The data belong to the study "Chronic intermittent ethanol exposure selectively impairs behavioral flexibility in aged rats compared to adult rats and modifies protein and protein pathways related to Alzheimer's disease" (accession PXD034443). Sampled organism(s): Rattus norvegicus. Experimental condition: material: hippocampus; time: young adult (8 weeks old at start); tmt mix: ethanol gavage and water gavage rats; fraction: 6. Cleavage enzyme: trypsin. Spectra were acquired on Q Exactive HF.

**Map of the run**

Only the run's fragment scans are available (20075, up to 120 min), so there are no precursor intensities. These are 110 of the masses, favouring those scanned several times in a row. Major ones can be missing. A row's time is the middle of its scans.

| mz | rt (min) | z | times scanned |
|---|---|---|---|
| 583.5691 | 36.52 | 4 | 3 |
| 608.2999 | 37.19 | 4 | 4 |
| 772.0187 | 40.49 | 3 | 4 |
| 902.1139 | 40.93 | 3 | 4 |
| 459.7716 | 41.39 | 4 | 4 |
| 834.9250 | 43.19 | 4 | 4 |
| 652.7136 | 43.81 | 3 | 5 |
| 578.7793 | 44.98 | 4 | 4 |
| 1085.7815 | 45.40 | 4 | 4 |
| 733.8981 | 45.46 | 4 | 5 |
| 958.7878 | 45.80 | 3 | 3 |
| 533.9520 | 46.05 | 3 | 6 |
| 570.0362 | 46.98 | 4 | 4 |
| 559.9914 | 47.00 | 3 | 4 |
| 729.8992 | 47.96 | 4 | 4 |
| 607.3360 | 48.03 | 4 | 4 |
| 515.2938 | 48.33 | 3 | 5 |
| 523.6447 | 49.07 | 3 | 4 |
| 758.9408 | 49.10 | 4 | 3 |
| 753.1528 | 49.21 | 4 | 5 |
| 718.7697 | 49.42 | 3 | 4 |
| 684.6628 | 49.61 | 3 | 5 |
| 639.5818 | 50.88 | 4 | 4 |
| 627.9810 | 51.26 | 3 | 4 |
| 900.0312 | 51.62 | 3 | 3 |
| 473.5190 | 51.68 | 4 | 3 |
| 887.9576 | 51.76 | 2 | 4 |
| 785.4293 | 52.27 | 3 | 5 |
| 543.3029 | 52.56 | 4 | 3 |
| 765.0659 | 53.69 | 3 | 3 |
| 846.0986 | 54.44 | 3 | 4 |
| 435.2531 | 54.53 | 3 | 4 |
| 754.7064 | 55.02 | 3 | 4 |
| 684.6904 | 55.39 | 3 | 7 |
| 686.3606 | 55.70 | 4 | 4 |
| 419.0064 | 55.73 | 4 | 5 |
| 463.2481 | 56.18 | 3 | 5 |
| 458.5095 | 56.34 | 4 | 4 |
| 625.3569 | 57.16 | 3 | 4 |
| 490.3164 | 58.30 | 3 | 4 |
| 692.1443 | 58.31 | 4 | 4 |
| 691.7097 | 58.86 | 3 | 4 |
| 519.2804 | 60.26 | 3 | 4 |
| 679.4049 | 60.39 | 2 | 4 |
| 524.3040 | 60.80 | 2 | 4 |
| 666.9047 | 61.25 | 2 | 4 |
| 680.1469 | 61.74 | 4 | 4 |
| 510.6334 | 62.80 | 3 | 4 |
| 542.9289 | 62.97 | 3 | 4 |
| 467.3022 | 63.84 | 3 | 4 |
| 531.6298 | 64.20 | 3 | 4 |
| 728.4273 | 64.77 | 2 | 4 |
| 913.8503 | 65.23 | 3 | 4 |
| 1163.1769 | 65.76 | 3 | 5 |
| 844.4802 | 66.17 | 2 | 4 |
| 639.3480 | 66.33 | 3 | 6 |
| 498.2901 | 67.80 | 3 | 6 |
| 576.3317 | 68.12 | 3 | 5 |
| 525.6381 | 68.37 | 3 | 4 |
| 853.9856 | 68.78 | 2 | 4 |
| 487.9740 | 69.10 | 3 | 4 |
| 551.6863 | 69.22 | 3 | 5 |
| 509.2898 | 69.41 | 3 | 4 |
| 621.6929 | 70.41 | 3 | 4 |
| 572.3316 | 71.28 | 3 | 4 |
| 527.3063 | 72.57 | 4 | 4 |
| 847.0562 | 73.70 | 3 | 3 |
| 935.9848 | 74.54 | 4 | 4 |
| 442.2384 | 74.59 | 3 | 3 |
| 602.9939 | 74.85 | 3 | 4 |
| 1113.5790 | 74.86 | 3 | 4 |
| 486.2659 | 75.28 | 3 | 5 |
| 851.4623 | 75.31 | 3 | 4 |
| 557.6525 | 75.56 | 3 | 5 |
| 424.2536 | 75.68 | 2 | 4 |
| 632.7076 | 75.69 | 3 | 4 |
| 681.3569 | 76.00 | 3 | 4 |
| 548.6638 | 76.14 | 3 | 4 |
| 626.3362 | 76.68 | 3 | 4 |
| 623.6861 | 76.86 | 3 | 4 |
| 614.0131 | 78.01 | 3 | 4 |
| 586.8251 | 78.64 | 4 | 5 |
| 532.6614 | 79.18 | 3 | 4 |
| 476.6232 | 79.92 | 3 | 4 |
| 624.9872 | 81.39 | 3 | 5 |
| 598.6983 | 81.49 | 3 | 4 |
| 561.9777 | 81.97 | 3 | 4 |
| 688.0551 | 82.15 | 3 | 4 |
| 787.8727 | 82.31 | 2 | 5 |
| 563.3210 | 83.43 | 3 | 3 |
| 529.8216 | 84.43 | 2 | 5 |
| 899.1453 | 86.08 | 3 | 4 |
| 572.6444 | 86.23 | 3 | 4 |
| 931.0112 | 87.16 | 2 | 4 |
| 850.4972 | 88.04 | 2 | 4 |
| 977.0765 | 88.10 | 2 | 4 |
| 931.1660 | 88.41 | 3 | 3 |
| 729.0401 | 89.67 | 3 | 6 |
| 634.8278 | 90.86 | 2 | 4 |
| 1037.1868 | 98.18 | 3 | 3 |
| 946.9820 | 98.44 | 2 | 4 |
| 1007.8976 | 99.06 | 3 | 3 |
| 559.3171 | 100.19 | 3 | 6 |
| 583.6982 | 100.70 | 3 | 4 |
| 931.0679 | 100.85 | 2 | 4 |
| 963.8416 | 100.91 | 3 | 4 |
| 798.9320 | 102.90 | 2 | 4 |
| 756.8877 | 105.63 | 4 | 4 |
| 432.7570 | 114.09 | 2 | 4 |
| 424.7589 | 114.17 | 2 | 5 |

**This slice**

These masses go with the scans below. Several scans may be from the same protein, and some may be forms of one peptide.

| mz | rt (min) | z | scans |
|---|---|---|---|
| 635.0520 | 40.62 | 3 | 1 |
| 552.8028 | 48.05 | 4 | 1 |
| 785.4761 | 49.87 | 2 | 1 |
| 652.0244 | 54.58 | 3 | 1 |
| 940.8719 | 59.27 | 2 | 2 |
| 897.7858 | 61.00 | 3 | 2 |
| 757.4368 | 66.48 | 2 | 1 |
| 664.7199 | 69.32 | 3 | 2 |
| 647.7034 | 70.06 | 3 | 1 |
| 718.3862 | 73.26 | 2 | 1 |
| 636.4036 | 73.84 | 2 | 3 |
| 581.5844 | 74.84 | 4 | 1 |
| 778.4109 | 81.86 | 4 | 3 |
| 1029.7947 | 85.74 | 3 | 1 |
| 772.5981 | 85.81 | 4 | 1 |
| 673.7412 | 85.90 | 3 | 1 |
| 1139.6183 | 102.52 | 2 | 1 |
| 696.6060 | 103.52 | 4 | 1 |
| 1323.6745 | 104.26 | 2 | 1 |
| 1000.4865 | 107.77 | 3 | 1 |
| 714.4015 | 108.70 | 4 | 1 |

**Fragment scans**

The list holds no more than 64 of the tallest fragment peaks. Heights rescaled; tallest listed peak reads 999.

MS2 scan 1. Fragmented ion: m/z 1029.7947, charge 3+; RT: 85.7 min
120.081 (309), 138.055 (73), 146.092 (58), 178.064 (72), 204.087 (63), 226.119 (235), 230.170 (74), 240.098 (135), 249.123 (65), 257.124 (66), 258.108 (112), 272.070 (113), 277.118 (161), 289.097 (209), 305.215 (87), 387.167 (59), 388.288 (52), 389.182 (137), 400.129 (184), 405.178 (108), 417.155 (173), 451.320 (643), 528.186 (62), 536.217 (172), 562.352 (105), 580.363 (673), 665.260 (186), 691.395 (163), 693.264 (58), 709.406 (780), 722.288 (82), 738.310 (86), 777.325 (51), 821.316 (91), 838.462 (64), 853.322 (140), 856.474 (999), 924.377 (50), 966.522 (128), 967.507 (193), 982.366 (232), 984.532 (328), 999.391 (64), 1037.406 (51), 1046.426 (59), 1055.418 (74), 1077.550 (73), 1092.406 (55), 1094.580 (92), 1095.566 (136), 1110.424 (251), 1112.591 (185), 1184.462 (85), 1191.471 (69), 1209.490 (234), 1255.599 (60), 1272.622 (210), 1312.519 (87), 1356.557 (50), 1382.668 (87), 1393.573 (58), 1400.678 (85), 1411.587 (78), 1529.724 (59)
Peptide: TTPQYM[Oxidation]EGMEQVFEQC[Carbamidomethyl]QQFEEK[TMTpro]
Est. probability: 90%
Close rivals: TTP[Oxidation]QYMEGMEQVFEQC[Carbamidomethyl]QQFEEK[TMTpro] (5%)
Protein: Protein kinase C and casein kinase substrate in neurons protein 1 (Pacsin1, Q9Z0W5)
Ions assigned for the first candidate: 856.474 [y4] | 709.406 [y3] | 580.363 [y2] | 451.320 [y1] | 984.532 [y5] | 120.081 [F immonium] | 226.119 [int. PQ] | 1272.622 [y7] | 289.097 [int. QC[Carbamidomethyl]] | 967.507 [y5-NH3] | 665.260 [int. PQYM[Oxidation]E] | 1112.591 [y6] | 417.155 [int. QC[Carbamidomethyl]Q] | 536.217 [int. PQYM[Oxidation]] | 691.395 [y3-H2O] | 277.118 [int. FE] | 389.182 [int. PQY] | 1095.566 [y6-NH3] | 240.098 [int. EQ-H2O] | 966.522 [y5-H2O] | 258.108 [int. EQ] | 405.178 [int. FEQ] | 562.352 [y2-H2O] | 1094.580 [y6-H2O] | 305.215 [intact tag] | 1382.668 [y8-H2O] | 1312.519 [b11] | 738.310 [b6] | 1184.462 [b10] | 1400.678 [y8] | 1411.587 [b12] | 1055.418 [b9] | 257.124 [int. QQ] | 249.123 [int. FE-CO] | 838.462 [y4-H2O] | 1255.599 [y7-NH3] | 387.167 [int. FEQ-H2O] | 1529.724 [y9] | 1393.573 [b12-H2O] | 1037.406 [b9-H2O] | 924.377 [b8]

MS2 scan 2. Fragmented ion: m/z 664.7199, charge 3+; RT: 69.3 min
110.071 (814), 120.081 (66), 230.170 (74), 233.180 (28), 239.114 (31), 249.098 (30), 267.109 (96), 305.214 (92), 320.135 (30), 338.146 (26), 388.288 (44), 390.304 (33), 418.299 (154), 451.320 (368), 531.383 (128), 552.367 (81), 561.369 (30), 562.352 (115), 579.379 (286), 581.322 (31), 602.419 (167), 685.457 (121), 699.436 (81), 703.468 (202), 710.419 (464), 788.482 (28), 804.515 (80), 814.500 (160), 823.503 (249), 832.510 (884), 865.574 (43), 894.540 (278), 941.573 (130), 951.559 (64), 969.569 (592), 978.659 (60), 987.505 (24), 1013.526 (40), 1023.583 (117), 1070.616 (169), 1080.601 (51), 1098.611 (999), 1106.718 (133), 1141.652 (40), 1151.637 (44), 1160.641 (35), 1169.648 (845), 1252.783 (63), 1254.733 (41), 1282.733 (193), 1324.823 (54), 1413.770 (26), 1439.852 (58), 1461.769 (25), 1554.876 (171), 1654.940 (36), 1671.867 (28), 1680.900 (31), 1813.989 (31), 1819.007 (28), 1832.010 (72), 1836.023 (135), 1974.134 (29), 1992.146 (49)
Peptide: [TMTpro]-ILATEHEALMQK[TMTpro]
Est. probability: 99%
Protein: Ras-specific guanine nucleotide-releasing factor 1 (Rasgrf1, P28818)
Ions assigned: 1098.611 [b7] | 832.510 [b5] | 1169.648 [b8] | 110.071 [H immonium] | 969.569 [b6] | 710.419 [y3] | 451.320 [y1] | 579.379 [y2] | 894.540 [y5] | 823.503 [y4] | 703.468 [b4] | 1282.733 [b9] | 1070.616 [a7] | 602.419 [b3] | 814.500 [b5-H2O] | 418.299 [b1] | 941.573 [a6] | 531.383 [b2] | 685.457 [b4-H2O] | 1023.583 [y6] | 562.352 [y2-NH3] | 267.109 [int. EH] | 305.214 [intact tag] | 804.515 [a5] | 951.559 [b6-H2O] | 1080.601 [b7-H2O] | 1992.146 [p] | 1151.637 [b8-H2O] | 1254.733 [a9] | 1141.652 [a8] | 1160.641 [y7] | 390.304 [a1] | 239.114 [int. EH-CO] | 320.135 [int. HEA-H2O] | 561.369 [y2-H2O] | 249.098 [int. EH-H2O] | 1413.770 [b10] | 338.146 [int. HEA] | 1461.769 [y10]

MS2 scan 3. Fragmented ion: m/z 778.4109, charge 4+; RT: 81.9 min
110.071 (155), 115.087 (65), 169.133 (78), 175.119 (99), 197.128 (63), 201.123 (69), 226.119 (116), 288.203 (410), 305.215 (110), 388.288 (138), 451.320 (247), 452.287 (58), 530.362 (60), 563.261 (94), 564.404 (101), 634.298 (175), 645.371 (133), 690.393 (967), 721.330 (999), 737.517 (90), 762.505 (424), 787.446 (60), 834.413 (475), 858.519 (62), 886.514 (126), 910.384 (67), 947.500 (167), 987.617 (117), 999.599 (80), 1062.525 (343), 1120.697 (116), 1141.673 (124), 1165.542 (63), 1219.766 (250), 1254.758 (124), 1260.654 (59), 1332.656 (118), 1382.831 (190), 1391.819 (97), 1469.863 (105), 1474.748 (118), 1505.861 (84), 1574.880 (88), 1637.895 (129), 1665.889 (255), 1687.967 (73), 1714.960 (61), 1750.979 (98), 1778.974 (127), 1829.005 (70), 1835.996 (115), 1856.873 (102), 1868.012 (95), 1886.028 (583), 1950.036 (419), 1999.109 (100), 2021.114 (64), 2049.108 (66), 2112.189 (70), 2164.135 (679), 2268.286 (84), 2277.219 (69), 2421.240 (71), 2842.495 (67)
Peptide: C[Carbamidomethyl]PK[TMTpro]PVIAAIHGGC[Carbamidomethyl]IGGGVDLISAC[Carbamidomethyl]DIR
Est. probability: 99%
Protein: Delta(3,5)-Delta(2,4)-dienoyl-CoA isomerase, mitochondrial (Ech1, Q62651)
Ions assigned: 721.330 [y6] | 690.393 [b3] | 2164.135 [b19] | 834.413 [y7] | 1950.036 [b17] | 288.203 [y2] | 1062.525 [y9] | 1665.889 [b13] | 634.298 [y5] | 947.500 [y8] | 110.071 [H immonium] | 1637.895 [a13] | 1778.974 [b14] | 886.514 [b5] | 1254.758 [b9] | 1141.673 [b8] | 1332.656 [y13] | 1835.996 [b15] | 305.215 [intact tag] | 1856.873 [y18] | 175.119 [y1] | 1750.979 [a14] | 1391.819 [b10] | 563.261 [y4] | 1505.861 [b12] | 999.599 [b6] | 169.133 [int. PV-CO] | 2421.240 [y24] | 2277.219 [b20] | 201.123 [int. IS] | 2049.108 [b18] | 2021.114 [a18] | 197.128 [int. PV] | 858.519 [a5] | 530.362 [int. PK[TMTpro]] | 787.446 [b4] | 452.287 [int. PVIAA]

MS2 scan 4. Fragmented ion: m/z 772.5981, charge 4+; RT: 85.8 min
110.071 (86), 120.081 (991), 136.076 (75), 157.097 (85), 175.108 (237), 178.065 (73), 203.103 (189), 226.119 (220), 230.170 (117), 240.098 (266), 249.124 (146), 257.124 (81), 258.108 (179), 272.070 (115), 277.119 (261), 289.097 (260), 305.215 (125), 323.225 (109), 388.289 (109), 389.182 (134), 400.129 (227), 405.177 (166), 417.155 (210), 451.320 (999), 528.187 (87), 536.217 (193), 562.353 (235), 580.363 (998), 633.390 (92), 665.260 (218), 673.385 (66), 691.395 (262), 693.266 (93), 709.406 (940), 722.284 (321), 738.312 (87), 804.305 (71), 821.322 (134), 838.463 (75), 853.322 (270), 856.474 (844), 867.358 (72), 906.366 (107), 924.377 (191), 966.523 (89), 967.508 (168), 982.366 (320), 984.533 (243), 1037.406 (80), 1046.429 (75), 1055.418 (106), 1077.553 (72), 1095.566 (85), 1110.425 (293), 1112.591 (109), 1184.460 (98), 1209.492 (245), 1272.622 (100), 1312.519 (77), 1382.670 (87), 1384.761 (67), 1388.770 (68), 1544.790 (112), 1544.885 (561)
Same neutral mass as scan 1, at another charge and at about the same time. The peaks in common include scan 1's b11, y1, y2, y3, y4, y5, y6 and y7.
Peptide: TTPQYM[Oxidation]EGMEQVFEQC[Carbamidomethyl]QQFEEK[TMTpro]
Est. probability: 90%
Close rivals: TTP[Oxidation]QYMEGMEQVFEQC[Carbamidomethyl]QQFEEK[TMTpro] (5%)
Protein: Protein kinase C and casein kinase substrate in neurons protein 1 (Pacsin1, Q9Z0W5)
Ions assigned for the first candidate: 451.320 [y1] | 580.363 [y2] | 120.081 [F immonium] | 709.406 [y3] | 856.474 [y4] | 722.284 [int. PQYM[Oxidation]EG] | 240.098 [int. EQ-H2O] | 691.395 [y3-H2O] | 277.119 [int. FE] | 289.097 [int. QC[Carbamidomethyl]] | 984.533 [y5] | 175.108 [a2] | 562.353 [y2-H2O] | 226.119 [int. PQ] | 665.260 [int. PQYM[Oxidation]E] | 417.155 [int. QC[Carbamidomethyl]Q] | 536.217 [int. PQYM[Oxidation]] | 924.377 [b8] | 203.103 [b2] | 258.108 [int. EQ] | 967.508 [y5-NH3] | 405.177 [int. FEQ] | 249.124 [int. FE-CO] | 389.182 [int. PQY] | 305.215 [intact tag] | 1112.591 [y6] | 906.366 [b8-H2O] | 1055.418 [b9] | 1272.622 [y7] | 1184.460 [b10] | 966.523 [y5-H2O] | 1382.670 [y8-H2O] | 738.312 [b6] | 1095.566 [y6-NH3] | 257.124 [int. QQ] | 1037.406 [b9-H2O] | 1312.519 [b11] | 136.076 [Y immonium] | 838.463 [y4-H2O] | 867.358 [b7]

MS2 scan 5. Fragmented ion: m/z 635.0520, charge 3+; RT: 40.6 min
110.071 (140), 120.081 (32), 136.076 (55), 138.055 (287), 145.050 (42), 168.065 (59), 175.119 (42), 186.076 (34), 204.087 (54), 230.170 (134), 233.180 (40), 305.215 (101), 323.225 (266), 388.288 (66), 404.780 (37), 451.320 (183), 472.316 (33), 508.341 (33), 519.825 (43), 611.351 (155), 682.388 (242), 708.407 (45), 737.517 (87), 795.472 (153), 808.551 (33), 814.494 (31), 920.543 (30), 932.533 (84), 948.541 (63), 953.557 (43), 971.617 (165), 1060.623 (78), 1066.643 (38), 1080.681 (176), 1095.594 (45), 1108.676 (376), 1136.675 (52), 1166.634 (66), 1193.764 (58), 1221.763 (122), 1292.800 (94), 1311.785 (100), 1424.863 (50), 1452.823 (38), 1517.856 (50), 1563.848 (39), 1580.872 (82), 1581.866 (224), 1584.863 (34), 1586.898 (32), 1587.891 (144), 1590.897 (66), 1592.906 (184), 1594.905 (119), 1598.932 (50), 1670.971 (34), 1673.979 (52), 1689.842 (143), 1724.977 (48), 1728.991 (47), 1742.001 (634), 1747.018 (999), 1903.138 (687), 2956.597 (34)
Peptide: [TMTpro]-K[TMTpro]AYHLAC[Carbamidomethyl]K[TMTpro]
Est. probability: 99%
Protein: Protein kinase C and casein kinase substrate in neurons protein 1 (Pacsin1, Q9Z0W5)
Ions assigned: 1903.138 [p] | 1108.676 [b4] | 682.388 [y3] | 451.320 [y1] | 1080.681 [a4] | 971.617 [b3] | 611.351 [y2] | 795.472 [y4] | 110.071 [H immonium] | 1221.763 [b5] | 305.215 [intact tag] | 1292.800 [b6] | 737.517 [b1] | 932.533 [y5] | 1166.634 [y7] | 1193.764 [a5] | 136.076 [Y immonium] | 1095.594 [y6] | 1452.823 [b7] | 404.780 [b2^2] | 808.551 [b2]

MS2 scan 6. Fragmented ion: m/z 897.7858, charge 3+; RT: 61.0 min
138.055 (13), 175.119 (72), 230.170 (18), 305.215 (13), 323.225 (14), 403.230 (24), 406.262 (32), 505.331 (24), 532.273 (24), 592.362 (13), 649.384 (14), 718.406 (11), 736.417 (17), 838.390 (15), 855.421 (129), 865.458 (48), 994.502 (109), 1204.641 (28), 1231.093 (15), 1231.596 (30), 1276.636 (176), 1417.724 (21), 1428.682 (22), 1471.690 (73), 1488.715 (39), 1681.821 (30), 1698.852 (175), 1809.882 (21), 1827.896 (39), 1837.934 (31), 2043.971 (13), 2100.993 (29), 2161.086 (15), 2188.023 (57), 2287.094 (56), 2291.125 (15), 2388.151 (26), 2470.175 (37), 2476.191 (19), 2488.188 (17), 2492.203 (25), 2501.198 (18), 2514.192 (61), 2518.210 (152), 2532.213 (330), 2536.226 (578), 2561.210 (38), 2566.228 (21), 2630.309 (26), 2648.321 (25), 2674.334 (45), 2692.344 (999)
Peptide: [TMTpro]-TVSGSEEPLPDTYRPPEEVER
Est. probability: 99%
Protein: Opalin (Opalin, A0ABK0LHC2)
Ions assigned: 855.421 [y7] | 994.502 [b7] | 175.119 [y1] | 865.458 [b6] | 406.262 [b1] | 1204.641 [b9] | 403.230 [y3] | 505.331 [b2] | 532.273 [y4] | 736.417 [b5] | 838.390 [y7-NH3] | 649.384 [b4] | 592.362 [b3] | 305.215 [intact tag] | 718.406 [b5-H2O]

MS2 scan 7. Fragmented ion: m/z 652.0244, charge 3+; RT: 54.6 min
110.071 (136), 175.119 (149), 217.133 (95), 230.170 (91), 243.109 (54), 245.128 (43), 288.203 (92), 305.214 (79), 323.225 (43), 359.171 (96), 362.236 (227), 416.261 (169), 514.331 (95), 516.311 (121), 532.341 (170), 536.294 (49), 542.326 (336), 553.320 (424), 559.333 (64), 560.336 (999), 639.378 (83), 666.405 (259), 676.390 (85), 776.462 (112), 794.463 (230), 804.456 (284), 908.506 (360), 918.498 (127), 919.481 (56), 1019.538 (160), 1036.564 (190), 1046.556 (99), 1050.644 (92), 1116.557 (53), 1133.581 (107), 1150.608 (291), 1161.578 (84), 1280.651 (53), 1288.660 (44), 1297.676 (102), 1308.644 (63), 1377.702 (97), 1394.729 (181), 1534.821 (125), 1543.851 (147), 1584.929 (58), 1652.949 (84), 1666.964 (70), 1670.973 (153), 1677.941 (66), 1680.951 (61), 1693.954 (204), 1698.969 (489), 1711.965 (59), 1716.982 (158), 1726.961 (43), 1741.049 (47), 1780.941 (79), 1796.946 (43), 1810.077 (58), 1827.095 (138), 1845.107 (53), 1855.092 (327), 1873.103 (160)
Peptide: [TMTpro]-GPTPFNQNQLHQLR
Est. probability: 99%
Protein: SWI/SNF-related matrix-associated actin-dependent regulator of chromatin subfamily A member 4 (Smarca4, Q8K1P7)
Ions assigned: 560.336 [b3] | 553.320 [y4] | 908.506 [y7] | 542.326 [b3-H2O] | 1150.608 [y9] | 804.456 [b5] | 666.405 [y5] | 794.463 [y6] | 362.236 [b1] | 1036.564 [y8] | 1394.729 [y11] | 532.341 [a3] | 416.261 [y3] | 1019.538 [y8-NH3] | 175.119 [y1] | 110.071 [H immonium] | 918.498 [b6] | 776.462 [a5] | 1133.581 [y9-NH3] | 1297.676 [y10] | 1046.556 [b7] | 1377.702 [y11-NH3] | 359.171 [int. PFN] | 217.133 [int. PF-CO] | 288.203 [y2] | 639.378 [b4-H2O] | 305.214 [intact tag] | 243.109 [int. NQ] | 1280.651 [y10-NH3] | 536.294 [y4-NH3] | 1288.660 [b9] | 245.128 [int. PF]

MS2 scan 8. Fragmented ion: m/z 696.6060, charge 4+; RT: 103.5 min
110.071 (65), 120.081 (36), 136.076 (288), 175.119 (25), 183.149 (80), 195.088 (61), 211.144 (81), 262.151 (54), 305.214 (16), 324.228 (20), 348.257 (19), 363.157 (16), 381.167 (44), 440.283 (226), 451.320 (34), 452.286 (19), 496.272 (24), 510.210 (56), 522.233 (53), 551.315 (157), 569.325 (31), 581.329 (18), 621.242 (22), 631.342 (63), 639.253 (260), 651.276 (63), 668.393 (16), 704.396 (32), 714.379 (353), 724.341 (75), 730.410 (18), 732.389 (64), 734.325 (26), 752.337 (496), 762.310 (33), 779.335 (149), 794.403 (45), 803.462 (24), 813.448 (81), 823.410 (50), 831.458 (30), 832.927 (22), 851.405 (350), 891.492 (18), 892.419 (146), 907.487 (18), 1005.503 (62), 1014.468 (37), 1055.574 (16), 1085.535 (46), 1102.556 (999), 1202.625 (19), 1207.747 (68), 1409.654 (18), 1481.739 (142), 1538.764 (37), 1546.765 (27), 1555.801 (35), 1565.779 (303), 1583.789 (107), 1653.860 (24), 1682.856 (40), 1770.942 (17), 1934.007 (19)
Peptide: [TMTpro]-HGWEELVYYTVPLIQEMESR
Est. probability: 90%
Protein: Glioblastoma amplified sequence (Nipsnap2, Q5RK08)
Ions assigned: 1102.556 [y9] | 136.076 [Y immonium] | 779.335 [y6] | 892.419 [y7] | 1481.739 [b9] | 110.071 [H immonium] | 651.276 [y5] | 1005.503 [y8] | 262.151 [y2] | 522.233 [y4] | 1085.535 [y9-NH3] | 381.167 [y6-H2O^2] | 762.310 [y6-NH3] | 175.119 [y1] | 324.228 [int. PLI] | 452.286 [int. PLIQ] | 581.329 [int. PLIQE] | 305.214 [intact tag]

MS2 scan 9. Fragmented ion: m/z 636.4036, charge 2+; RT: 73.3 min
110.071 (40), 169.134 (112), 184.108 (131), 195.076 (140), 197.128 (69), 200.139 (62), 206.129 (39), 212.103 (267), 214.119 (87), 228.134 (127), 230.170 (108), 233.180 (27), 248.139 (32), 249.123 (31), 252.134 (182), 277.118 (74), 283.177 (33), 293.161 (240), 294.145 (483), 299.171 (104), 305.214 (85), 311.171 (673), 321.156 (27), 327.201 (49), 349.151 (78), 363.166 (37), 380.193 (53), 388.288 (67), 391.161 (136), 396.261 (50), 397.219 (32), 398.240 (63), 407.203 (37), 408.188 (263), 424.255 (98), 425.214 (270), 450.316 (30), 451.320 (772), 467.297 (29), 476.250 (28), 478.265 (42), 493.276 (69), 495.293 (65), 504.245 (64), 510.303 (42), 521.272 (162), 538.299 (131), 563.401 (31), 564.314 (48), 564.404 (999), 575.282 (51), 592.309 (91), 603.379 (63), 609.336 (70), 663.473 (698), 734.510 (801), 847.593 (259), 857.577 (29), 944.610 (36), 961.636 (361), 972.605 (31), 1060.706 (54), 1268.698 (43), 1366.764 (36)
Peptide: NPVNLAVLK[TMTpro]
Est. probability: 99%
Protein: Glutamate receptor 1 (Gria1, P19490)
Ions assigned: 564.404 [y2] | 734.510 [y4] | 451.320 [y1] | 663.473 [y3] | 311.171 [b3] | 294.145 [b3-NH3] | 961.636 [y6] | 425.214 [b4] | 212.103 [b2] | 408.188 [b4-NH3] | 847.593 [y5] | 293.161 [b3-H2O] | 521.272 [b5-NH3] | 195.076 [b2-NH3] | 184.108 [a2] | 538.299 [b5] | 228.134 [int. NL] | 169.134 [int. PV-CO] | 299.171 [int. NLA] | 424.255 [int. PVNL] | 592.309 [b6-NH3] | 214.119 [int. VN] | 305.214 [intact tag] | 609.336 [b6] | 197.128 [int. PV] | 495.293 [int. PVNLA] | 398.240 [int. VNLA] | 200.139 [int. NL-CO] | 1060.706 [y7] | 327.201 [int. VNL] | 510.303 [a5] | 407.203 [b4-H2O] | 944.610 [y6-NH3] | 283.177 [a3] | 397.219 [a4]

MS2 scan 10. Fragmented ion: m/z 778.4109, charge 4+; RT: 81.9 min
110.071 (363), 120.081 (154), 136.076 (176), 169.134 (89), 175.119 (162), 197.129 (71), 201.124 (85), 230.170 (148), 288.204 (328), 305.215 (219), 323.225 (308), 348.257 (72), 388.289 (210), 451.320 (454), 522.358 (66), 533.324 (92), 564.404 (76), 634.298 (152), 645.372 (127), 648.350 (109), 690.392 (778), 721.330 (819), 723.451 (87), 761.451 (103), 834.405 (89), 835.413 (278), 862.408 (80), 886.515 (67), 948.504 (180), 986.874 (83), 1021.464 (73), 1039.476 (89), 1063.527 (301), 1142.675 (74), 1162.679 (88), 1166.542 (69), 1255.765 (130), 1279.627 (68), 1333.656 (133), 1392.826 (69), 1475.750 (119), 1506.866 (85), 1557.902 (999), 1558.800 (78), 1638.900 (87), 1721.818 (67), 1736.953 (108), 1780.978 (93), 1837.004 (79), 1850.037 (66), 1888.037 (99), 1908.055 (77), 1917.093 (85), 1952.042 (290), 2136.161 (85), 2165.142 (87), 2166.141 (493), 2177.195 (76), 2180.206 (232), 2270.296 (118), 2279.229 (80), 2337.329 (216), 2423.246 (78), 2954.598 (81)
Same precursor as scan 3 and at about the same time. Shared peaks include scan 3's b3, b5, y1, y2, y5 and y6.
Peptide: C[Carbamidomethyl]PK[TMTpro]PVIAAIHGGC[Carbamidomethyl]IGGGVDLISAC[Carbamidomethyl]DIR
Est. probability: 90%
Protein: Delta(3,5)-Delta(2,4)-dienoyl-CoA isomerase, mitochondrial (Ech1, Q62651)
Ions assigned: 721.330 [y6] | 690.392 [b3] | 110.071 [H immonium] | 288.204 [y2] | 305.215 [intact tag] | 175.119 [y1] | 634.298 [y5] | 886.515 [b5]

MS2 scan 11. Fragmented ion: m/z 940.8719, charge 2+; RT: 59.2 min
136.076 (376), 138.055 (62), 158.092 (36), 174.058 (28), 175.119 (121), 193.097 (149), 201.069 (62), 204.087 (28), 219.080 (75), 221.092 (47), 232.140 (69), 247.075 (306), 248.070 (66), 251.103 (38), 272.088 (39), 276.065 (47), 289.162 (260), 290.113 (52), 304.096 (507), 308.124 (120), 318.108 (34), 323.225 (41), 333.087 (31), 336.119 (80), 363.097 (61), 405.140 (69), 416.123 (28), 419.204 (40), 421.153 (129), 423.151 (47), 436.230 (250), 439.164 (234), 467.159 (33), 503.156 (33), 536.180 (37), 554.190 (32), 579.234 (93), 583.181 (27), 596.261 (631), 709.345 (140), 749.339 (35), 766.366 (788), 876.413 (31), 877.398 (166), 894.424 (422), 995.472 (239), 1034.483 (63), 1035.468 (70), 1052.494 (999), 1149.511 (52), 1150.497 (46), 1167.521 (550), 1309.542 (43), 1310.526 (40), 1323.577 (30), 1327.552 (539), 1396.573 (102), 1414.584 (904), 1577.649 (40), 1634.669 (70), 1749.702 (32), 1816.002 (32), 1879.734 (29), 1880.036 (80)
Peptide: MDGYSC[Carbamidomethyl]DGTQGIC[Carbamidomethyl]FGGR
Est. probability: 99%
Protein: ADAM metallopeptidase domain 22 (Adam22, A0A8I5Y6E8)
Ions assigned: 1052.494 [y10] | 1414.584 [y13] | 766.366 [y7] | 596.261 [y5] | 1167.521 [y11] | 1327.552 [y12] | 304.096 [b3] | 894.424 [y8] | 136.076 [Y immonium] | 247.075 [b2] | 289.162 [y3] | 436.230 [y4] | 995.472 [y9] | 439.164 [a4] | 877.398 [y8-NH3] | 193.097 [int. GY-CO] | 709.345 [y6] | 175.119 [y1] | 308.124 [int. GYS] | 1396.573 [y13-H2O] | 579.234 [y5-NH3] | 336.119 [int. DGY] | 219.080 [a2] | 1634.669 [y15] | 1035.468 [y10-NH3] | 232.140 [y2] | 248.070 [int. SC[Carbamidomethyl]] | 1034.483 [y10-H2O] | 363.097 [int. SC[Carbamidomethyl]D] | 290.113 [int. GYS-H2O] | 1149.511 [y11-H2O] | 276.065 [int. C[Carbamidomethyl]D] | 423.151 [int. DGYS] | 221.092 [int. GY] | 1150.497 [y11-NH3] | 1309.542 [y12-H2O] | 1310.526 [y12-NH3] | 419.204 [y4-NH3] | 1577.649 [y14] | 251.103 [int. YS] | 536.180 [b5-H2O] | 158.092 [y1-NH3] | 749.339 [y7-NH3] | 467.159 [b4] | 554.190 [b5] | 1749.702 [y16] | 333.087 [int. C[Carbamidomethyl]DG]

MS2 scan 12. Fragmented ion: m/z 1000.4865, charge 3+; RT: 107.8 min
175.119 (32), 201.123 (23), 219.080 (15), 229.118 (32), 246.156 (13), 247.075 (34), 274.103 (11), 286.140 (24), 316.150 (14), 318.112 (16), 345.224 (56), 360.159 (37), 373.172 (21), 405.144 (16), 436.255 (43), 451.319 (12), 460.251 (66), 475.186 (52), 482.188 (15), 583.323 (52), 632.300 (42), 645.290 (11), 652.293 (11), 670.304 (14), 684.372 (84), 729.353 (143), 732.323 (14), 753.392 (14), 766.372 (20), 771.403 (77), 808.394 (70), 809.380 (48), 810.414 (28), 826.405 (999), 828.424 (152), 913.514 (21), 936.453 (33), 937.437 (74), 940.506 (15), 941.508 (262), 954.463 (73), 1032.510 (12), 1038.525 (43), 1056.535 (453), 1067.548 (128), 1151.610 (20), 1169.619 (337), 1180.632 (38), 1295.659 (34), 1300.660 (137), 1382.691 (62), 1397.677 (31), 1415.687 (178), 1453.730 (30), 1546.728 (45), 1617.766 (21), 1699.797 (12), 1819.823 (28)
Peptide: [TMTpro]-MFTSGIDLMDMASDILQPPGDDVAR
Est. probability: 99%
Protein: Delta(3,5)-Delta(2,4)-dienoyl-CoA isomerase, mitochondrial (Ech1, Q62651)
Ions assigned: 826.405 [y8] | 1056.535 [b7] | 1169.619 [b8] | 941.508 [b6] | 1415.687 [b10] | 828.424 [b5] | 729.353 [y7] | 1300.660 [b9] | 1067.548 [y10] | 684.372 [b3] | 771.403 [b4] | 937.437 [y9-NH3] | 954.463 [y9] | 808.394 [y8-H2O] | 460.251 [y4] | 1382.691 [y13] | 345.224 [y3] | 583.323 [b2] | 475.186 [int. DLMD] | 809.380 [y8-NH3] | 1546.728 [b11] | 1038.525 [b7-H2O] | 436.255 [b1] | 632.300 [y6] | 1180.632 [y11] | 360.159 [int. DLM] | 247.075 [int. MD] | 1295.659 [y12] | 936.453 [y9-H2O] | 229.118 [int. ID] | 175.119 [y1] | 1397.677 [b10-H2O] | 1453.730 [y14] | 1819.823 [b14] | 810.414 [b5-H2O] | 286.140 [int. GID] | 201.123 [int. ID-CO] | 913.514 [a6] | 1617.766 [b12] | 373.172 [int. SGID] | 1151.610 [b8-H2O] | 405.144 [int. DMAS] | 318.112 [int. DMA] | 482.188 [int. PPGDD] | 219.080 [int. MD-CO] | 316.150 [int. SDI] | 753.392 [b4-H2O] | 246.156 [y2] | 1699.797 [y16] | 274.103 [int. ASD]

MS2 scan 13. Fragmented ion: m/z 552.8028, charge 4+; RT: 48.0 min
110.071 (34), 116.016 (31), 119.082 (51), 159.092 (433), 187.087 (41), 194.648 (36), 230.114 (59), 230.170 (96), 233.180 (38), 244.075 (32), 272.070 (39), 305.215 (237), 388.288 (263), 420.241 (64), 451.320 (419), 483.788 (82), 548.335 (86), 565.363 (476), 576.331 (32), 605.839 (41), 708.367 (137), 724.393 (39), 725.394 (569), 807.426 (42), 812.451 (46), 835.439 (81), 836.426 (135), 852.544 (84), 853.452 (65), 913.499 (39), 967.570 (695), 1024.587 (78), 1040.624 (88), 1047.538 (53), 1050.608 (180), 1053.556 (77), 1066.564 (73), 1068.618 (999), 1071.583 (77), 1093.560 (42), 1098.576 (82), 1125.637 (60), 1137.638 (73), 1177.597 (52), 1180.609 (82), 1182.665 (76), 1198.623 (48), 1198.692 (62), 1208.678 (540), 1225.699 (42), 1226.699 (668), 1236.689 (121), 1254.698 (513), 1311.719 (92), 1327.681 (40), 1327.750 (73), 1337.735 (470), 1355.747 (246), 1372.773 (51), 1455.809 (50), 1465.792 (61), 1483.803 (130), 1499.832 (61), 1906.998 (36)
Peptide: [TMTpro]-DK[TMTpro]DTWTQC[Carbamidomethyl]NK[TMTpro]
Est. probability: 99%
Protein: ADAM metallopeptidase domain 22 (Adam22, A0A8I5Y6E8)
Ions assigned: 1068.618 [b4] | 967.570 [b3] | 1226.699 [a5] | 725.394 [y3] | 1254.698 [b5] | 565.363 [y2] | 1337.735 [b6-H2O] | 159.092 [W immonium] | 451.320 [y1] | 1355.747 [b6] | 305.215 [intact tag] | 1050.608 [b4-H2O] | 708.367 [y3-NH3] | 836.426 [y4-NH3] | 1483.803 [b7] | 1236.689 [b5-H2O] | 1040.624 [a4] | 548.335 [y2-NH3] | 852.544 [b2] | 835.439 [y4-H2O] | 1327.750 [a6] | 853.452 [y4] | 420.241 [b1] | 1465.792 [b7-H2O] | 230.114 [int. TQ] | 1455.809 [a7]

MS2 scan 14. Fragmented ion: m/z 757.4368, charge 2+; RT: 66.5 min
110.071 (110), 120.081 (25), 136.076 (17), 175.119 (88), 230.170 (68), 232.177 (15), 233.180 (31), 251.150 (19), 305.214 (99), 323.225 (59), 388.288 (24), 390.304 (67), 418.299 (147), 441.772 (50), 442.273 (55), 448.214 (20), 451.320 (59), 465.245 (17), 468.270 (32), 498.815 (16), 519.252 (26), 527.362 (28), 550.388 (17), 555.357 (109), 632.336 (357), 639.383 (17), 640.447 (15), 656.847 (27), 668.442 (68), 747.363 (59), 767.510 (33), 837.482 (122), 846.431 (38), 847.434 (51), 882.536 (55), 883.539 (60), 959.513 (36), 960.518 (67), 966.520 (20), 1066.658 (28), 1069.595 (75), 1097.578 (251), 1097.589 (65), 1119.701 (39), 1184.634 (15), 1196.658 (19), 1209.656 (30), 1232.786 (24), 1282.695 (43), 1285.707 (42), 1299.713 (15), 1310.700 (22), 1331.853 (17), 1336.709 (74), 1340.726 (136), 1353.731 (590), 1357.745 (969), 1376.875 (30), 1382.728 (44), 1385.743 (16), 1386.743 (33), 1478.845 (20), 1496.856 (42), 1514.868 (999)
Peptide: [TMTpro]-LHLVDLAGSER
Est. probability: 90%
Close rivals: [TMTpro]-IHLVDLAGSER (10%)
Protein: Kinesin-like protein (Kif3a, A0A8I6AP89)
Ions assigned for the first candidate: 632.336 [y6] | 418.299 [b1] | 110.071 [H immonium] | 555.357 [b2] | 305.214 [intact tag] | 175.119 [y1] | 668.442 [b3] | 390.304 [a1] | 883.539 [b5 13C] | 747.363 [y7] | 442.273 [b5^2 13C] | 882.536 [b5] | 441.772 [b5^2] | 846.431 [y8] | 959.513 [y9] | 767.510 [b4] | 527.362 [a2] | 1066.658 [b7] | 519.252 [y5] | 448.214 [y4] | 465.245 [int. HLVD] | 640.447 [a3]

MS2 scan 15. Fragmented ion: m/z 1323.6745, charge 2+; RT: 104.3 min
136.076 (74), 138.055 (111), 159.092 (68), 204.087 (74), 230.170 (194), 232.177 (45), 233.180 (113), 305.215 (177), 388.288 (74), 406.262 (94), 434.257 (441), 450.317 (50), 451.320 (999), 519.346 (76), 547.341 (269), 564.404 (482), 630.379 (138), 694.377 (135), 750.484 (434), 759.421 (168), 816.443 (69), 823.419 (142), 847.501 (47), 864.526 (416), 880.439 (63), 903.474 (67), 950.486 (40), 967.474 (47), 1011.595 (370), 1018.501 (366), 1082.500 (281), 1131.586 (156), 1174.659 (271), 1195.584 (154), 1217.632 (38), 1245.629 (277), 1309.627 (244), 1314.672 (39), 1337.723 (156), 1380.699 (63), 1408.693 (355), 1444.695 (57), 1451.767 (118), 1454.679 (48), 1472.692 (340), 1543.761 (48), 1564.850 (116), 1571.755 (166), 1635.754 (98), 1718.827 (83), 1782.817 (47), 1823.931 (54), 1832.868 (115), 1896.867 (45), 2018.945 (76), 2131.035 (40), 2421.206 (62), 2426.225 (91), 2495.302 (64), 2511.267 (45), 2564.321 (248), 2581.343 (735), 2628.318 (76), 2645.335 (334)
Peptide: [TMTpro]-ELM[Oxidation]EGSDLNYYFNWIK[TMTpro]
Est. probability: 99%
Protein: V-type proton ATPase subunit H (Atp6v1h, A0A8I5ZWI2)
Ions assigned: 451.320 [y1] | 564.404 [y2] | 434.257 [b1] | 750.484 [y3] | 864.526 [y4] | 1011.595 [y5] | 1018.501 [b7-CH4SO] | 1408.693 [b10-CH4SO] | 1472.692 [b10] | 1082.500 [b7] | 1245.629 [b9-CH4SO] | 1174.659 [y6] | 547.341 [b2] | 1309.627 [b9] | 305.215 [intact tag] | 759.421 [b4-CH4SO] | 1571.755 [b11-CH4SO] | 1337.723 [y7] | 1131.586 [b8-CH4SO] | 1195.584 [b8] | 823.419 [b4] | 630.379 [b3-CH4SO] | 694.377 [b3] | 1451.767 [y8] | 1564.850 [y9] | 1832.868 [b13-CH4SO] | 1635.754 [b11] | 406.262 [a1] | 1718.827 [b12-CH4SO] | 2018.945 [b14-CH4SO] | 519.346 [a2] | 136.076 [Y immonium] | 816.443 [b5-CH4SO] | 159.092 [W immonium] | 903.474 [b6-CH4SO] | 880.439 [b5] | 1444.695 [a10] | 1823.931 [y12] | 1454.679 [b10-H2O] | 847.501 [y4-NH3] | 967.474 [b6] | 1782.817 [b12] | 1896.867 [b13] | 1314.672 [p-H2O^2]

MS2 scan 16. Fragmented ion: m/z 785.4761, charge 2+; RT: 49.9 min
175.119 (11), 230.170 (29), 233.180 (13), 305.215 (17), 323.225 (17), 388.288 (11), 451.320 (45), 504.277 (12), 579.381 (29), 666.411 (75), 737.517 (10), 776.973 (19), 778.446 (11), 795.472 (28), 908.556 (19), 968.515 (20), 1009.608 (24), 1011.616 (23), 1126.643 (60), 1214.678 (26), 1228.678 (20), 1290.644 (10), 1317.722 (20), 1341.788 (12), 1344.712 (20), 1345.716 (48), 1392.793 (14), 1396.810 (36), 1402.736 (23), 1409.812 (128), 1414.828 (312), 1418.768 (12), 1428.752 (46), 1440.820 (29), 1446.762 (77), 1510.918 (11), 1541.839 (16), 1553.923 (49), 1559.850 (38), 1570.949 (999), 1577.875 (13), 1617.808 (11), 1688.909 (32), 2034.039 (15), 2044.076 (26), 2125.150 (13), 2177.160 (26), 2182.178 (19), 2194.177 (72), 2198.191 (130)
Peptide: [TMTpro]-SK[TMTpro]LEELSR
Est. probability: 90%
Protein: Ras-specific guanine nucleotide-releasing factor 1 (Rasgrf1, P28818) (or a close relative)
Ions assigned: 776.973 [p-NH3^2] | 305.215 [intact tag] | 504.277 [y4] | 175.119 [y1]

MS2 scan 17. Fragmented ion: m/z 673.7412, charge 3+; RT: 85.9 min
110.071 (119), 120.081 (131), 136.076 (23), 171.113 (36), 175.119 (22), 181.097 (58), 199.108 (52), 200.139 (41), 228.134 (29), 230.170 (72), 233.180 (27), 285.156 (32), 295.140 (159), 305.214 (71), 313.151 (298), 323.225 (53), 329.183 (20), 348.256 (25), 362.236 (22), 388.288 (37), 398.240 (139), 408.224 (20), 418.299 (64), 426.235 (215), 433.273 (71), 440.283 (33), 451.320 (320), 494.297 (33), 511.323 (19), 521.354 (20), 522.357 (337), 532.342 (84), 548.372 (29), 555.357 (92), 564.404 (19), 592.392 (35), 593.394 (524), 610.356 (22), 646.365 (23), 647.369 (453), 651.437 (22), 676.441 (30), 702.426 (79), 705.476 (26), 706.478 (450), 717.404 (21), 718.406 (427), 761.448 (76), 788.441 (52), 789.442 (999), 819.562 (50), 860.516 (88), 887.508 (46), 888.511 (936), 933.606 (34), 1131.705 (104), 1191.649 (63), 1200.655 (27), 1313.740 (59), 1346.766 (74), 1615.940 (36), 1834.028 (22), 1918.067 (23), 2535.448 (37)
Peptide: [TMTpro]-GAVDAAVPTNIIAAK[TMTpro]
Est. probability: 99%
Protein: V-type proton ATPase subunit H (Atp6v1h, A0A8I5ZWI2)
Ions assigned: 789.442 [b6] | 888.511 [b7] | 593.394 [y3] | 647.369 [b4] | 706.478 [y4] | 718.406 [b5] | 522.357 [y2] | 451.320 [y1] | 313.151 [int. PTN] | 426.235 [int. PTNI] | 295.140 [int. PTN-H2O] | 1131.705 [y8] | 860.516 [a7] | 532.342 [b3] | 761.448 [a6] | 305.214 [intact tag] | 433.273 [b2] | 1313.740 [b11] | 181.097 [int. PT-H2O] | 199.108 [int. PT] | 819.562 [y5] | 200.139 [int. NI-CO] | 171.113 [int. AV] | 933.606 [y6] | 228.134 [int. NI] | 1200.655 [b10] | 610.356 [int. PTNIIA] | 362.236 [b1] | 329.183 [int. TNI]

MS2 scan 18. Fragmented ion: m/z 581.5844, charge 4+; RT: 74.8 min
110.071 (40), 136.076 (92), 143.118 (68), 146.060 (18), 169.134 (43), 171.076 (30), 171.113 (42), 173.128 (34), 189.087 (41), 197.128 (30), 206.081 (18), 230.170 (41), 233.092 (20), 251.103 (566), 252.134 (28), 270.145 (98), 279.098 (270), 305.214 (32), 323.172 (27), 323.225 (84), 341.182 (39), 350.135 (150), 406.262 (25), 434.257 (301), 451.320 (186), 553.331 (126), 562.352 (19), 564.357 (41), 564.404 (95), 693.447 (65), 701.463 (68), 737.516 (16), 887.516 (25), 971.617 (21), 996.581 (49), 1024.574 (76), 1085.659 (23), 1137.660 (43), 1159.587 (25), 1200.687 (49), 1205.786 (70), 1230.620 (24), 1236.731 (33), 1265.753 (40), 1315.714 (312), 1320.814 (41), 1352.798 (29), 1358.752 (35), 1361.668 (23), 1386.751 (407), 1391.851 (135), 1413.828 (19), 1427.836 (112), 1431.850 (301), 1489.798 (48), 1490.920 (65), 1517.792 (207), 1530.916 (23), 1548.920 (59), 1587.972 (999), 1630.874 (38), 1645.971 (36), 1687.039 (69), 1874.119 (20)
Peptide: [TMTpro]-K[TMTpro]SFNDDAMLIEK[TMTpro]
Est. probability: 99%
Protein: Methylcrotonoyl-CoA carboxylase subunit alpha, mitochondrial (Mccc1, Q5I0C3)
Ions assigned: 1386.751 [b7] | 1315.714 [b6] | 1517.792 [b8] | 451.320 [y1] | 693.447 [y3] | 1200.687 [b5] | 1489.798 [a8] | 1630.874 [b9] | 1358.752 [a7] | 305.214 [intact tag] | 1085.659 [b4] | 971.617 [b3] | 562.352 [y2-H2O] | 737.516 [b1]

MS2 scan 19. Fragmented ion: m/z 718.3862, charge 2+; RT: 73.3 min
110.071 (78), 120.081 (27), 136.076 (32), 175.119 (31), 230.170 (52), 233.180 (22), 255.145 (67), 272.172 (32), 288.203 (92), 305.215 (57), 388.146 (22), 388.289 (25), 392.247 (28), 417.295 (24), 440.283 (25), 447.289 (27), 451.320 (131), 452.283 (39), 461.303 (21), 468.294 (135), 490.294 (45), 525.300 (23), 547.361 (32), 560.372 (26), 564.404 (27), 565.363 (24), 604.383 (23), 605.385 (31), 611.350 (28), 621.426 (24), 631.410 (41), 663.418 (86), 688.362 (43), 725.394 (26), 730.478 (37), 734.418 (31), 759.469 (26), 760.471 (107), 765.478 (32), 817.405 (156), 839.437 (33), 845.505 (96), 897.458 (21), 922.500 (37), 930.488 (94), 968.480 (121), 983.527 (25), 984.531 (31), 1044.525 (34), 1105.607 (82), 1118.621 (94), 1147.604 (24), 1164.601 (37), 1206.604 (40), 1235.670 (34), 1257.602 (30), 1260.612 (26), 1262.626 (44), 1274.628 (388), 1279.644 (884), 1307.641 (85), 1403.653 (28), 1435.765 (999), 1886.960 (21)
Peptide: [TMTpro]-SFWNEPVPR
Est. probability: 90%
Protein: Glioblastoma amplified sequence (Nipsnap2, Q5RK08)
Ions assigned: 1435.765 [p] | 468.294 [y4] | 968.480 [b5] | 255.145 [y2-NH3] | 305.215 [intact tag] | 1164.601 [b7] | 1044.525 [y8] | 839.437 [b4] | 272.172 [y2] | 175.119 [y1] | 392.247 [b1] | 120.081 [F immonium] | 725.394 [b3] | 897.458 [y7]

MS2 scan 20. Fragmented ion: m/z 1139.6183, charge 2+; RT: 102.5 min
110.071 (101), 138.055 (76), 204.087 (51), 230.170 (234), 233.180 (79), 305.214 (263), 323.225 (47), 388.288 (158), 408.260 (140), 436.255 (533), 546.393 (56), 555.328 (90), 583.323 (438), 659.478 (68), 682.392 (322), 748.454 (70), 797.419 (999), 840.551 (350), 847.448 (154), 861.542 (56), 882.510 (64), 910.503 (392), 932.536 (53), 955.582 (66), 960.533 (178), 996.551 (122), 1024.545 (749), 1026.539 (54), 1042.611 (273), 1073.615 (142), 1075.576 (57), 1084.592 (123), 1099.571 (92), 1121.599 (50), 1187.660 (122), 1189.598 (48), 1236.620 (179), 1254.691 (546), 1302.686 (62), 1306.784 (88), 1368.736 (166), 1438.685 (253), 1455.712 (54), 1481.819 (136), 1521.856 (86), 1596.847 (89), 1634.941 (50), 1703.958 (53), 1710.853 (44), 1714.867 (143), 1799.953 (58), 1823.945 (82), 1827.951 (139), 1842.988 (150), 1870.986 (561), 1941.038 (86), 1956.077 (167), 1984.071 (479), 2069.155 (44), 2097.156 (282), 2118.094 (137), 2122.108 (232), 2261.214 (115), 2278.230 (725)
Peptide: [TMTpro]-MFVDLNPDSDK[TMTpro]IIY
Est. probability: 99%
Protein: Guanine nucleotide-binding protein subunit alpha-11 (Gna11, Q9JID2) (or a close relative)
Ions assigned: 797.419 [b4] | 1024.545 [b6] | 2278.230 [p] | 1870.986 [b11] | 1254.691 [y8] | 436.255 [b1] | 1984.071 [b12] | 583.323 [b2] | 910.503 [b5] | 840.551 [y4] | 682.392 [b3] | 2097.156 [b13] | 1042.611 [y6] | 305.214 [intact tag] | 1438.685 [b10] | 1236.620 [b8] | 960.533 [int. PDSDK[TMTpro]I] | 1956.077 [a12] | 1368.736 [y9] | 847.448 [int. PDSDK[TMTpro]] | 1842.988 [y13] | 408.260 [a1] | 1481.819 [y10] | 996.551 [a6] | 555.328 [a2] | 1596.847 [y11] | 748.454 [int. SDK[TMTpro]I] | 659.478 [int. K[TMTpro]II] | 955.582 [y5] | 882.510 [a5] | 546.393 [int. K[TMTpro]I] | 1121.599 [b7] | 2069.155 [a13]

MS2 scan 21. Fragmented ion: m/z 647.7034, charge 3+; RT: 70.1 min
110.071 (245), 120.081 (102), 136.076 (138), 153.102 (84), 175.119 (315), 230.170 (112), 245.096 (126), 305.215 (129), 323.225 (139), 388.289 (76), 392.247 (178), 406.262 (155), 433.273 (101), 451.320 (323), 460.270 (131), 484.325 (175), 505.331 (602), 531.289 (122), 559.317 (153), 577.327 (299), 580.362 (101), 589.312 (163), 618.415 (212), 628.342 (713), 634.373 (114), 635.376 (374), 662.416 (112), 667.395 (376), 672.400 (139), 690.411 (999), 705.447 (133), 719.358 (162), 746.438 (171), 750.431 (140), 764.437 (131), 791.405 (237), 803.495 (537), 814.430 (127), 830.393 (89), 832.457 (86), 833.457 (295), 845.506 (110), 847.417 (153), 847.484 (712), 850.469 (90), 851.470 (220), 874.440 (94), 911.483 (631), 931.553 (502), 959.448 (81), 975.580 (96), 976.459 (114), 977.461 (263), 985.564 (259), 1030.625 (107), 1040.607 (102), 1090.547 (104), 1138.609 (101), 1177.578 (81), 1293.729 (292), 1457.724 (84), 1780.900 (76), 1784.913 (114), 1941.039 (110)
Peptide: [TMTpro]-QGSLIQVPM[Oxidation]SEK[TMTpro]
Est. probability: 99%
Protein: Ras-specific guanine nucleotide-releasing factor 1 (Rasgrf1, P28818)
Ions assigned: 690.411 [b4] | 847.484 [y5-CH4SO] | 911.483 [y5] | 803.495 [b5] | 931.553 [b6] | 667.395 [y3] | 451.320 [y1] | 577.327 [b3] | 559.317 [b3-H2O] | 750.431 [y4-CH4SO] | 672.400 [b4-H2O] | 305.215 [intact tag] | 814.430 [y4] | 662.416 [a4] | 1030.625 [b7] | 433.273 [b1] | 1138.609 [y7] | 580.362 [y2]

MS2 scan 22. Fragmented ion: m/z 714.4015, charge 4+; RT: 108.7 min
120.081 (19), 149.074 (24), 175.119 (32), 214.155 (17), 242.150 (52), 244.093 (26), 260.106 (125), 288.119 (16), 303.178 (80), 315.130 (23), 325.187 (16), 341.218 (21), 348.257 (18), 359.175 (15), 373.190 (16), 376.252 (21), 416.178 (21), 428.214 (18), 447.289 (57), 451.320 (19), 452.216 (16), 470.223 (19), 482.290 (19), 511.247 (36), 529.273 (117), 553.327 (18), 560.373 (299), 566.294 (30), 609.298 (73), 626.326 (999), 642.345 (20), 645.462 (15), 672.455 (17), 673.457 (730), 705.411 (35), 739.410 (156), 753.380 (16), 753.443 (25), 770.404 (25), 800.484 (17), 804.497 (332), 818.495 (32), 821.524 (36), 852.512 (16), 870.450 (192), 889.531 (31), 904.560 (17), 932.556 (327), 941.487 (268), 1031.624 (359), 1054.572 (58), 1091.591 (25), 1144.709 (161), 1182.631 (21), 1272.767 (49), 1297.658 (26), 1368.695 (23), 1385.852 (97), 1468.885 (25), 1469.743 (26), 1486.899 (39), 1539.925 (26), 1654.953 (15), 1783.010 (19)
Peptide: [TMTpro]-AALIMQVLQLTADQIAMLPPEQR
Est. probability: 99%
Protein: Cleavage stimulation factor subunit 2, tau variant (Cstf2t, A0ABK0L6W5)
Ions assigned: 626.326 [y5] | 673.457 [b4] | 1031.624 [b7] | 804.497 [b5] | 932.556 [b6] | 560.373 [b3] | 941.487 [y8] | 870.450 [y7] | 1144.709 [b8] | 739.410 [y6] | 260.106 [int. MQ] | 529.273 [y4] | 1385.852 [b10] | 303.178 [y2] | 609.298 [y5-NH3] | 1054.572 [y9] | 447.289 [b2] | 242.150 [int. LQ] | 1272.767 [b9] | 1486.899 [b11] | 175.119 [y1] | 244.093 [int. DQ] | 1297.658 [y11] | 1469.743 [y13] | 1539.925 [b12-H2O] | 1468.885 [b11-H2O] | 1368.695 [y12] | 315.130 [int. ADQ] | 1182.631 [y10] | 341.218 [int. QVL] | 416.178 [int. TADQ] | 376.252 [b1] | 1783.010 [b14-H2O] | 428.214 [int. ADQI] | 348.257 [a1] | 214.155 [int. LQ-CO] | 904.560 [a6] | 452.216 [int. PPEQ] | 288.119 [int. TAD] | 373.190 [int. IMQ] | 645.462 [a4] | 1654.953 [b13-H2O] | 359.175 [int. MQV]

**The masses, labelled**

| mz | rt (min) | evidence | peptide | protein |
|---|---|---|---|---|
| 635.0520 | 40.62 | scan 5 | [TMTpro]-K[TMTpro]AYHLAC[Carbamidomethyl]K[TMTpro] | Pacsin1 |
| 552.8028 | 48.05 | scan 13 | [TMTpro]-DK[TMTpro]DTWTQC[Carbamidomethyl]NK[TMTpro] | Adam22 |
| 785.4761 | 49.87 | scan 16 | [TMTpro]-SK[TMTpro]LEELSR | Rasgrf1 (or a close relative) |
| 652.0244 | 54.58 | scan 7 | [TMTpro]-GPTPFNQNQLHQLR | Smarca4 |
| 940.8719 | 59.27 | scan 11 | MDGYSC[Carbamidomethyl]DGTQGIC[Carbamidomethyl]FGGR | Adam22 |
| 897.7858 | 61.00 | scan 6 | [TMTpro]-TVSGSEEPLPDTYRPPEEVER | Opalin |
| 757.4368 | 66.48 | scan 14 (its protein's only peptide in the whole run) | [TMTpro]-LHLVDLAGSER | Kif3a (rests on one peptide) |
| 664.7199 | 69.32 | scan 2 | [TMTpro]-ILATEHEALMQK[TMTpro] | Rasgrf1 |
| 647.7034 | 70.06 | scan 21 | [TMTpro]-QGSLIQVPM[Oxidation]SEK[TMTpro] | Rasgrf1 |
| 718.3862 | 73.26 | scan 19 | [TMTpro]-SFWNEPVPR | Nipsnap2 |
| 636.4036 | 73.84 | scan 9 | NPVNLAVLK[TMTpro] | Gria1 |
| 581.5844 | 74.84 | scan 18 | [TMTpro]-K[TMTpro]SFNDDAMLIEK[TMTpro] | Mccc1 |
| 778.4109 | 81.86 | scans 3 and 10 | C[Carbamidomethyl]PK[TMTpro]PVIAAIHGGC[Carbamidomethyl]IGGGVDLISAC[Carbamidomethyl]DIR | Ech1 |
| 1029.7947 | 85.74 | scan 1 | TTPQYM[Oxidation]EGMEQVFEQC[Carbamidomethyl]QQFEEK[TMTpro] (site uncertain) | Pacsin1 |
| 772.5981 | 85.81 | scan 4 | TTPQYM[Oxidation]EGMEQVFEQC[Carbamidomethyl]QQFEEK[TMTpro] (site uncertain) | Pacsin1 |
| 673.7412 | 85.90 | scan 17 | [TMTpro]-GAVDAAVPTNIIAAK[TMTpro] | Atp6v1h |
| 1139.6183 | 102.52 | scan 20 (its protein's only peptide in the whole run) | [TMTpro]-MFVDLNPDSDK[TMTpro]IIY | Gna11 (or a close relative) (rests on one peptide) |
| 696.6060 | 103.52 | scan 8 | [TMTpro]-HGWEELVYYTVPLIQEMESR | Nipsnap2 |
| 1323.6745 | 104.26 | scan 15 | [TMTpro]-ELM[Oxidation]EGSDLNYYFNWIK[TMTpro] | Atp6v1h |
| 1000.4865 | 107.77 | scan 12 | [TMTpro]-MFTSGIDLMDMASDILQPPGDDVAR | Ech1 |
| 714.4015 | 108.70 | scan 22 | [TMTpro]-AALIMQVLQLTADQIAMLPPEQR | Cstf2t |

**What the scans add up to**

- Scans 1, 4 and 5: 2 peptides of Protein kinase C and casein kinase substrate in neurons protein 1 (Pacsin1, Q9Z0W5). These scans cover residues 155-162 and 216-237 of its 441 residues.
- Scans 2, 16 and 21: 3 peptides of Ras-specific guanine nucleotide-releasing factor 1 (Rasgrf1, P28818). These scans cover residues 131-142, 414-421 and 460-471 of its 1244 residues. 1 of the peptides could also come from a close relative.
- Scans 3, 10 and 12: 2 peptides of Delta(3,5)-Delta(2,4)-dienoyl-CoA isomerase, mitochondrial (Ech1, Q62651). These scans cover residues 112-136 and 158-184 of its 327 residues.
- Scans 8 and 19: 2 peptides of Glioblastoma amplified sequence (Nipsnap2, Q5RK08). These scans cover residues 168-176 and 251-270 of its 281 residues.
- Scans 11 and 13: 2 peptides of ADAM metallopeptidase domain 22 (Adam22, A0A8I5Y6E8). These scans cover residues 527-543 and 583-592 of its 967 residues.
- Scans 15 and 17: 2 peptides of V-type proton ATPase subunit H (Atp6v1h, A0A8I5ZWI2). These scans cover residues 8-22 and 154-169 of its 491 residues.